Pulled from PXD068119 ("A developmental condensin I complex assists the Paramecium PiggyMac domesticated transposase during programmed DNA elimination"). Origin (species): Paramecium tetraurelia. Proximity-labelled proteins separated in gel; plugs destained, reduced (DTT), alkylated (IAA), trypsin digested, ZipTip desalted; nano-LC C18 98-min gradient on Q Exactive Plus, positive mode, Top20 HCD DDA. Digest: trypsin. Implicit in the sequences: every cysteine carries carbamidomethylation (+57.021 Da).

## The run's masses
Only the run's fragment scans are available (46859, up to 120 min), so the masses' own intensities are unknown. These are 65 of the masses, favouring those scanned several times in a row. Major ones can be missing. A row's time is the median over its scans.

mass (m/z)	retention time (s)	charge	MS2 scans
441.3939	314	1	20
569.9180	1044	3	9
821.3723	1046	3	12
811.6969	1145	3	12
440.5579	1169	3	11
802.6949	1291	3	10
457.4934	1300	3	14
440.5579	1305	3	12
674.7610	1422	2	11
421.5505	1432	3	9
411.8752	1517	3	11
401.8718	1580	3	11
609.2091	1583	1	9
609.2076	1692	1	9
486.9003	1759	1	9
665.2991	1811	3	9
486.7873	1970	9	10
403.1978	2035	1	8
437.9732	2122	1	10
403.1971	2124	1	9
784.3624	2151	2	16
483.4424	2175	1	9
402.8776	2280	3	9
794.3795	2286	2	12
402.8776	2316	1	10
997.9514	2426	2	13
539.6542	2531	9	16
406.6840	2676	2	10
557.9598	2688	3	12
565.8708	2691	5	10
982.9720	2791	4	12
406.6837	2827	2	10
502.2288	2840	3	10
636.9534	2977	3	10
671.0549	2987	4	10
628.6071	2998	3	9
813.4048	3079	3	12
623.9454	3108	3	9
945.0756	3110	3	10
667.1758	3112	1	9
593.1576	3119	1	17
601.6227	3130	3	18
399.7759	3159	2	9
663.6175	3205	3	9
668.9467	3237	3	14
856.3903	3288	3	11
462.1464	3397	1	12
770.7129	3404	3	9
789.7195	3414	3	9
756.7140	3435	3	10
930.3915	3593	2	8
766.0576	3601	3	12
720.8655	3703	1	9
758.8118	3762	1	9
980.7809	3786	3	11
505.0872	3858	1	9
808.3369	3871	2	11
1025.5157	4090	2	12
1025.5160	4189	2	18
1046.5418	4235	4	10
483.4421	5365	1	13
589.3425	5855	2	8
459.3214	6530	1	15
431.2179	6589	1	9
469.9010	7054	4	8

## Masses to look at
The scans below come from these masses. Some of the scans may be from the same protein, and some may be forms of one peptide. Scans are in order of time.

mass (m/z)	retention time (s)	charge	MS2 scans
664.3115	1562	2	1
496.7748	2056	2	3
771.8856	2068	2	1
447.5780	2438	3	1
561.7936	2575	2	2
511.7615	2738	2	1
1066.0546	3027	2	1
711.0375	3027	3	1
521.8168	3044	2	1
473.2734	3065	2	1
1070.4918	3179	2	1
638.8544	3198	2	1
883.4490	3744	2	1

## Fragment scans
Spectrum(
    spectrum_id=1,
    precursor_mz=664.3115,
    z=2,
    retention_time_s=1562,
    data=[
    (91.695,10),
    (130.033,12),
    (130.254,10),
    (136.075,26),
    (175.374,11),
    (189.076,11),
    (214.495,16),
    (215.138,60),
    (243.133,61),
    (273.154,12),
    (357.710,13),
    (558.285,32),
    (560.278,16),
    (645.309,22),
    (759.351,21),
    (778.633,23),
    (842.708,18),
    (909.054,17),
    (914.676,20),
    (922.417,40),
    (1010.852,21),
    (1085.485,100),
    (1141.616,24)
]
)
Fragment ions:
- 1085.485: y9
- 243.133: b2
- 215.138: a2
- 922.417: y8
- 558.285: y5
- 136.075: Imm-Y
- 645.309: y6
- 759.351: y7
Proposed peptide: IEYYNSPQADK
Est. probability: 99%

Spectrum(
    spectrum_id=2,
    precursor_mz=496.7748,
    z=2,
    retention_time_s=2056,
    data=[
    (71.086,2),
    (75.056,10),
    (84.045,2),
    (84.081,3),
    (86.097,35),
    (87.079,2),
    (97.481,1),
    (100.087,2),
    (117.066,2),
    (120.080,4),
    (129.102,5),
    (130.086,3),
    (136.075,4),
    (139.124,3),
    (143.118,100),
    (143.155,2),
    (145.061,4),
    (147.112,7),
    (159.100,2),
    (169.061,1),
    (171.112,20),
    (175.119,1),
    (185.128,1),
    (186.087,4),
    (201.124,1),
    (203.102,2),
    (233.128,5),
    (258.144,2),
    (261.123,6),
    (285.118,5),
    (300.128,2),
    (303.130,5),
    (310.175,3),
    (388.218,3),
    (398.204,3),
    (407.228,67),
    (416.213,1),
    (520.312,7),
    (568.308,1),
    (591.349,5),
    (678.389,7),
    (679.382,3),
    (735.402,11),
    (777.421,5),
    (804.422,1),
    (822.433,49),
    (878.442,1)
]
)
Fragment ions:
- 143.118: a2
- 407.228: y3
- 822.433: y8
- 86.097: Imm-L/I
- 171.112: b2
- 735.402: y7
- 147.112: y1
- 520.312: y4
- 261.123: internal PY
- 129.102: y1-H2O
- 303.130: internal SGSA
- 233.128: internal PY-CO
- 591.349: y5
- 136.075: Imm-Y
- 145.061: internal SG
- 310.175: y2
- 130.086: y1-NH3
- 84.081: Imm-K-NH3
- 258.144: b3
- 117.066: internal SG-CO
- 804.422: y8-H2O
- 201.124: internal IS
- 185.128: internal AL
- 568.308: b7-H2O
Proposed peptide: GISGSALPYK
Est. probability: 99%

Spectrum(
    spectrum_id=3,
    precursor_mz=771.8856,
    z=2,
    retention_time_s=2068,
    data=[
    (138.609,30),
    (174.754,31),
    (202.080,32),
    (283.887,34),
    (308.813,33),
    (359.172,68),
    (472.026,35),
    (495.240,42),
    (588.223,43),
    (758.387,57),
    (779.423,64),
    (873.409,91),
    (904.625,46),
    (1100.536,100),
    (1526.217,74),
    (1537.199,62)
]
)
Fragment ions:
- 1100.536: y9
- 873.409: y7
- 758.387: y6
- 202.080: b2
Proposed peptide: NSLQNLDNNQLNR
Est. probability: 90%

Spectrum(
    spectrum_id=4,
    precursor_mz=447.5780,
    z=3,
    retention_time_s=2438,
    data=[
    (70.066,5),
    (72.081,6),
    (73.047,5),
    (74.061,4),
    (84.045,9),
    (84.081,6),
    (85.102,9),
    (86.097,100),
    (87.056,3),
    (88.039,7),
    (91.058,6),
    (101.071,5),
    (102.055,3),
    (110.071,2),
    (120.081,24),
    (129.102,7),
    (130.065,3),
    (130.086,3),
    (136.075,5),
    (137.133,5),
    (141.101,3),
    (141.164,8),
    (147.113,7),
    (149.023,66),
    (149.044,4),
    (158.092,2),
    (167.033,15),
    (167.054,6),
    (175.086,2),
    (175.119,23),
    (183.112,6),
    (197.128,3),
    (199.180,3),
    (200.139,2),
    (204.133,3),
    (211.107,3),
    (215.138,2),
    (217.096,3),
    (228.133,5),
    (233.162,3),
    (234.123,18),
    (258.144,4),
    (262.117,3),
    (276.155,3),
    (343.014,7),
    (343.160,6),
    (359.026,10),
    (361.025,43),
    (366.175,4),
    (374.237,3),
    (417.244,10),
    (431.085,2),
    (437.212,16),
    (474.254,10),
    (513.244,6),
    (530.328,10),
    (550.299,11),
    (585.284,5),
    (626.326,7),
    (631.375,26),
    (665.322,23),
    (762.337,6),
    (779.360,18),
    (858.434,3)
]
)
Fragment ions:
- 86.097: Imm-L/I
- 120.081: Imm-F
- 474.254: y4
- 84.045: Imm-E-H2O
- 129.102: y1-H2O
- 147.113: y1
- 626.326: b5
- 88.039: Imm-D
- 84.081: Imm-K-NH3
- 513.244: b4
- 101.071: Imm-Q
- 585.284: y5-NH3
- 70.066: Imm-P
- 74.061: y1++
- 366.175: b3
- 258.144: y2-H2O
- 211.107: b2-H2O
- 130.086: y1-NH3
- 276.155: y2
- 102.055: Imm-E
- 110.071: Imm-H
Proposed peptide: LDHFLIQPTEK
Est. probability: 98%

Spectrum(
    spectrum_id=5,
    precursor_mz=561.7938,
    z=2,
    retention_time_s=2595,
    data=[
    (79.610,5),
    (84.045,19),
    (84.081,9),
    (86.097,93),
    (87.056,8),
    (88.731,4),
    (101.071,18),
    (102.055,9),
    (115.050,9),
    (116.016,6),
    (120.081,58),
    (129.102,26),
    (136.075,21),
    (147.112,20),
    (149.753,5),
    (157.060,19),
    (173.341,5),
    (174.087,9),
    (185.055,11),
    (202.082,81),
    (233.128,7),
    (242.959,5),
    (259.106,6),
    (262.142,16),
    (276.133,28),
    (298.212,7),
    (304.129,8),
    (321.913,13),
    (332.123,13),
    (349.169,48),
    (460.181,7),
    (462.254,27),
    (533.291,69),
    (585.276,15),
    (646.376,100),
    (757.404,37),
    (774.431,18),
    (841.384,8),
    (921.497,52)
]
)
Fragment ions:
- 646.376: y6
- 86.097: Imm-L/I
- 202.082: b2
- 533.291: y5
- 120.081: Imm-F
- 921.497: y8
- 349.169: y3
- 757.404: y7-NH3
- 276.133: internal FQ
- 462.254: y4
- 129.102: y1-H2O
- 147.112: y1
- 84.045: Imm-Q-NH3
- 101.071: Imm-Q
- 774.431: y7
- 262.142: y2
- 332.123: b3-NH3
- 185.055: b2-NH3
- 174.087: a2
- 84.081: Imm-K-NH3
- 87.056: Imm-N
- 460.181: b4-NH3
- 298.212: internal IAI
Proposed peptide: SNFQIAISDK
Est. probability: 99%

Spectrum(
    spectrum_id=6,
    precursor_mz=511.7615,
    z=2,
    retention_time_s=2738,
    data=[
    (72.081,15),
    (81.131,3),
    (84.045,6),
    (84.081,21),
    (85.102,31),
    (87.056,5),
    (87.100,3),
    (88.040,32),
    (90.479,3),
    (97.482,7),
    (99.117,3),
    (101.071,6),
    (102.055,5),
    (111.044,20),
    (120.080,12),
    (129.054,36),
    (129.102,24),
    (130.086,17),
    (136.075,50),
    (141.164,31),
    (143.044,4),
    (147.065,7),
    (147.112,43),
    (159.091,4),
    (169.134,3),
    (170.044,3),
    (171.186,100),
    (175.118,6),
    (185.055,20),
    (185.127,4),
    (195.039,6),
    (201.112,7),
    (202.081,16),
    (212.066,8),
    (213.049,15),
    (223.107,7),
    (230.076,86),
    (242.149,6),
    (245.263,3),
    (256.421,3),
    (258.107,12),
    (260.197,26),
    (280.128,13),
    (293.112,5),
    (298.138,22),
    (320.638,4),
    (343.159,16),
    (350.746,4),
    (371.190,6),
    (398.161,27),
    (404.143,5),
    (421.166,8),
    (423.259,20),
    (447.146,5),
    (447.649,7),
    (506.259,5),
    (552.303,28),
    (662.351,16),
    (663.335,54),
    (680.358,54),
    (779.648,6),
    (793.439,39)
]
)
Fragment ions:
- 230.076: b2
- 663.335: y5-NH3
- 680.358: y5
- 136.075: Imm-Y
- 147.112: y1
- 793.439: y6
- 88.040: a1
- 552.303: y4
- 260.197: y2
- 129.102: y1-H2O
- 84.081: Imm-K-NH3
- 423.259: y3
- 130.086: y1-NH3
- 662.351: y5-H2O
- 202.081: a2
- 343.159: b3
- 213.049: b2-NH3
- 258.107: internal QE
- 212.066: b2-H2O
- 371.190: internal IQE
- 101.071: Imm-Q
- 242.149: internal IQ
- 84.045: Imm-E-H2O
- 293.112: internal EY
- 102.055: Imm-E
- 87.056: Imm-N
Proposed peptide: DNIQEYLK
Est. probability: 99%

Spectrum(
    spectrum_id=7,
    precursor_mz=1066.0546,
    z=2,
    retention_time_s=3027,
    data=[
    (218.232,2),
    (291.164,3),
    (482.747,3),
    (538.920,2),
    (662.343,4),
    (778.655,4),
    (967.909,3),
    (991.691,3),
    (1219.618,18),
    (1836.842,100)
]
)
Fragment ions:
- 1219.618: y13
- 662.343: y7
- 291.164: y3
Proposed peptide: LDSLNQQIGTQSAIAQTASGK
Est. probability: 60%
Competing matches: none of these [40%]

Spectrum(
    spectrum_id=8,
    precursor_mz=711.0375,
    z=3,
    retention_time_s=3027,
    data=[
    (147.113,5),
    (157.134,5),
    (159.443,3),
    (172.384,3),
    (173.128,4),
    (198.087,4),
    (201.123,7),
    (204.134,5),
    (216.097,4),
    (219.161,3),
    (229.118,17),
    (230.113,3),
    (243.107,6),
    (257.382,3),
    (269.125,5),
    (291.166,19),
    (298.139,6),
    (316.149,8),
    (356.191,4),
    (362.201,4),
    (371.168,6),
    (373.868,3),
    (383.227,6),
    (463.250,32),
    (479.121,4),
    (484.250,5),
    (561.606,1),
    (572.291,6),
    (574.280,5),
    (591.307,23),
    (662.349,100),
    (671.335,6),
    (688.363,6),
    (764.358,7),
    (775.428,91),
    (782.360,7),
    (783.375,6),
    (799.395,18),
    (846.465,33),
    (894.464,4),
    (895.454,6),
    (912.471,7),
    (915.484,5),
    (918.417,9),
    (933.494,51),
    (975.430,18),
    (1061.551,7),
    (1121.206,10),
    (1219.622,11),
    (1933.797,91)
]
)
Fragment ions:
- 662.349: y7
- 775.428: y8
- 933.494: y10
- 846.465: y9
- 463.250: y5
- 591.307: y6
- 291.166: y3
- 799.395: b7
- 229.118: b2
- 1219.622: y13
- 316.149: b3
- 1061.551: y11
- 782.360: b7-NH3
- 201.123: a2
- 912.471: b8
- 298.139: b3-H2O
- 671.335: b6
- 371.168: internal NQQ
- 243.107: internal NQ
- 895.454: b8-NH3
- 147.113: y1
- 204.134: y2
- 484.250: internal LNQQ
- 574.280: y6-NH3
- 915.484: y10-H2O
- 894.464: b8-H2O
- 216.097: internal QS
- 198.087: internal QS-H2O
- 356.191: internal LNQ
- 362.201: y4
- 230.113: internal TQ
Proposed peptide: LDSLNQQIGTQSAIAQTASGK
Est. probability: 99%

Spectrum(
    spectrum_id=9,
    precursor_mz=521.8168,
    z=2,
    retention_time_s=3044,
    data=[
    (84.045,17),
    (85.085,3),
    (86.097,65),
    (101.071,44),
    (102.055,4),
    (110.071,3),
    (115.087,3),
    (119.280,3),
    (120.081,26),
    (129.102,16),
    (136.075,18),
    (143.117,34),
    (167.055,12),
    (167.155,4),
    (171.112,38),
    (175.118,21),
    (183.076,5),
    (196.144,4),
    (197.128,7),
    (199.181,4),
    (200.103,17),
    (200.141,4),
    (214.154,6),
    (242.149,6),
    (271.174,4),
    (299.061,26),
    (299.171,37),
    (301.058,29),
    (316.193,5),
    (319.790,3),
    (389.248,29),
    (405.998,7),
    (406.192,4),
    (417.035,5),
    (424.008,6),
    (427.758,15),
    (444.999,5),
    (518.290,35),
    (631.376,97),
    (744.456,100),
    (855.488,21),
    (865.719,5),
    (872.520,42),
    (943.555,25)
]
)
Fragment ions:
- 744.456: y6
- 631.376: y5
- 86.097: Imm-L/I
- 101.071: Imm-Q
- 872.520: y7
- 171.112: b2
- 299.171: b3
- 518.290: y4
- 143.117: a2
- 389.248: y3
- 943.555: y8
- 175.118: y1
- 855.488: y7-NH3
- 200.103: internal AQ
- 84.045: Imm-E-H2O
- 427.758: y7-H2O++
- 242.149: internal QL
- 214.154: internal QL-CO
- 316.193: y5++
- 271.174: a3
- 102.055: Imm-E
Proposed peptide: VAQLLETLR
Est. probability: 99%

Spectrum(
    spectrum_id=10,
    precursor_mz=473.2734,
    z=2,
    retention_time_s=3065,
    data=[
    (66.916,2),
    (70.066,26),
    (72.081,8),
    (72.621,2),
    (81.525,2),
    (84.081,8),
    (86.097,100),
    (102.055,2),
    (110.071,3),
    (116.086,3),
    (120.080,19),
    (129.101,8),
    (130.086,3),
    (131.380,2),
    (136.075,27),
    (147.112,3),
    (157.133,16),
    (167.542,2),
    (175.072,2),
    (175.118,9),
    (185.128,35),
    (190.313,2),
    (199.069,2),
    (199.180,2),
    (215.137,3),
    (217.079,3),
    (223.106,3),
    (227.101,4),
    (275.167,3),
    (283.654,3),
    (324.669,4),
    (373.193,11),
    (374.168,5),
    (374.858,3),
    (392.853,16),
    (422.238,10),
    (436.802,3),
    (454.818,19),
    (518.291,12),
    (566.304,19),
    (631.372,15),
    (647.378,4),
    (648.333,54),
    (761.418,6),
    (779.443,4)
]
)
Fragment ions:
- 86.097: Imm-L/I
- 648.333: y5
- 185.128: b2
- 70.066: Imm-P
- 120.080: Imm-F
- 157.133: a2
- 422.238: y3
- 129.101: y1-H2O
- 84.081: Imm-K-NH3
- 761.418: y6
- 374.168: internal PEF
- 324.669: y5++
- 227.101: internal PE
- 130.086: y1-NH3
- 147.112: y1
- 275.167: y2
- 102.055: Imm-E
Proposed peptide: LALPEFQK
Est. probability: 95%

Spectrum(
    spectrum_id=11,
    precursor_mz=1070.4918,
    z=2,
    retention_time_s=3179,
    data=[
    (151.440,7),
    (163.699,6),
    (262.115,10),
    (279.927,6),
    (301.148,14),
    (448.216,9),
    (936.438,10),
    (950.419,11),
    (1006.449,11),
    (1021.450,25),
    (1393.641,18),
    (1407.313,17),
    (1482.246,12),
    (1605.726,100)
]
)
Fragment ions:
- 1605.726: y16
- 1021.450: y10
- 1393.641: y14
- 301.148: b3
- 950.419: y9
- 1006.449: b10
- 262.115: internal NF
- 448.216: b4
Proposed peptide: SVNFSPDGTTLASGSDDNSIR
Est. probability: 90%

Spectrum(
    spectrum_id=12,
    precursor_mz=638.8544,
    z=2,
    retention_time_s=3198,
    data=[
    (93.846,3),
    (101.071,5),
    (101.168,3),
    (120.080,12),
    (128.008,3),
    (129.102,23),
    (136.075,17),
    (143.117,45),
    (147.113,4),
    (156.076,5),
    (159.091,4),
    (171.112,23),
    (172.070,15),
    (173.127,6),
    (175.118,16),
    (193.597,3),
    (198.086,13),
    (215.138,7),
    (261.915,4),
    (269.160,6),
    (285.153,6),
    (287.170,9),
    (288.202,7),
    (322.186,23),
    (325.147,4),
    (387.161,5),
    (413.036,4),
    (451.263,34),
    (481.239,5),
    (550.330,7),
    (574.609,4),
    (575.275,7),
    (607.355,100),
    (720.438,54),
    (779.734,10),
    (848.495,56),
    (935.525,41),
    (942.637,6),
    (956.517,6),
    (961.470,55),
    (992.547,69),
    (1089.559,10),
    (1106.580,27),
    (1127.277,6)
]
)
Fragment ions:
- 607.355: y5
- 992.547: y9
- 848.495: y7
- 720.438: y6
- 143.117: a2
- 935.525: y8
- 451.263: y3
- 1106.580: y10
- 171.112: b2
- 136.075: Imm-Y
- 175.118: y1
- 172.070: internal NG
- 1089.559: y10-NH3
- 550.330: y4
- 288.202: y2
- 285.153: b3
- 101.071: Imm-Q
- 387.161: internal NGSQ
- 325.147: b4-NH3
Proposed peptide: GLNGSQIGVYLR
Est. probability: 99%

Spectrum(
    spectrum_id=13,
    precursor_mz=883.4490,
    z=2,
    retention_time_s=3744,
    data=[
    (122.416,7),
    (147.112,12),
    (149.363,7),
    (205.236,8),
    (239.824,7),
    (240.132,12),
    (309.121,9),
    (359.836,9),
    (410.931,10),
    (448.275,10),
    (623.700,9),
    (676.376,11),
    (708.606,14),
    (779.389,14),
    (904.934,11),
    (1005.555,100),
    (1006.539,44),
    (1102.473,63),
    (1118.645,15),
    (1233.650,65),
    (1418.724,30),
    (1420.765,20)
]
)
Fragment ions:
- 1005.555: y9
- 1233.650: y11
- 1418.724: y13
- 1118.645: y10
- 147.112: y1
- 676.376: y6
- 448.275: y4
Proposed peptide: ISM[Oxidation]GQDISEIDLSTLK
Est. probability: 90%

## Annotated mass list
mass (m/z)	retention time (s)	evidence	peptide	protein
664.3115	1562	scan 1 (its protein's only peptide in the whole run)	IEYYNSPQADK	Uncharacterized protein (A0EB89) (rests on one peptide)
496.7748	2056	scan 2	GISGSALPYK	Chromosome undetermined scaffold_33, whole genome shotgun sequence (A0D0F9)
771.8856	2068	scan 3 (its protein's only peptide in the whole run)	NSLQNLDNNQLNR	Trichocyst matrix protein (A0CN68) (rests on one peptide)
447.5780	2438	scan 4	LDHFLIQPTEK	Nucleolar protein 56 (A0CX64)
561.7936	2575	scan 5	SNFQIAISDK	Nucleolar protein 56 (A0CX64)
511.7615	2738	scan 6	DNIQEYLK	Nucleolar protein 56 (A0CX64)
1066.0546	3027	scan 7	LDSLNQQIGTQSAIAQTASGK (uncertain)	Trichocyst matrix protein (A0E5D5), if the peptide is right
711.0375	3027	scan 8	LDSLNQQIGTQSAIAQTASGK	Trichocyst matrix protein (A0E5D5)
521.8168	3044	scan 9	VAQLLETLR	Trichocyst matrix protein (A0E5D5)
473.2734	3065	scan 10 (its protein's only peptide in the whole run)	LALPEFQK	Uncharacterized protein (A0DBK8) (rests on one peptide)
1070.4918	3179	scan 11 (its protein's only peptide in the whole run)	SVNFSPDGTTLASGSDDNSIR	Uncharacterized protein (A0CLS6) (rests on one peptide)
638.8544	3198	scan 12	GLNGSQIGVYLR	a variant or close relative of Chromosome undetermined scaffold_33, whole genome shotgun sequence (A0D0F9)
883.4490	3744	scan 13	ISM[Oxidation]GQDISEIDLSTLK	Nucleolar protein 56 (A0CX64)

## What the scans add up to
- Scans 2 and 12: 2 peptides of Chromosome undetermined scaffold_33, whole genome shotgun sequence (GSPATT00012078001, A0D0F9) or of its close relatives.
- Scans 4, 5, 6 and 13: 4 peptides of Nucleolar protein 56 (GSPATT00001585001, A0CX64). These scans cover residues 90-99, 253-268, 282-289 and 385-395 of its 504 residues.
- Scans 8 and 9: 2 peptides of Trichocyst matrix protein (GSPATT00023679001, A0E5D5). These scans cover residues 225-233 and 279-299 of its 364 residues. Scan 7 may belong here too.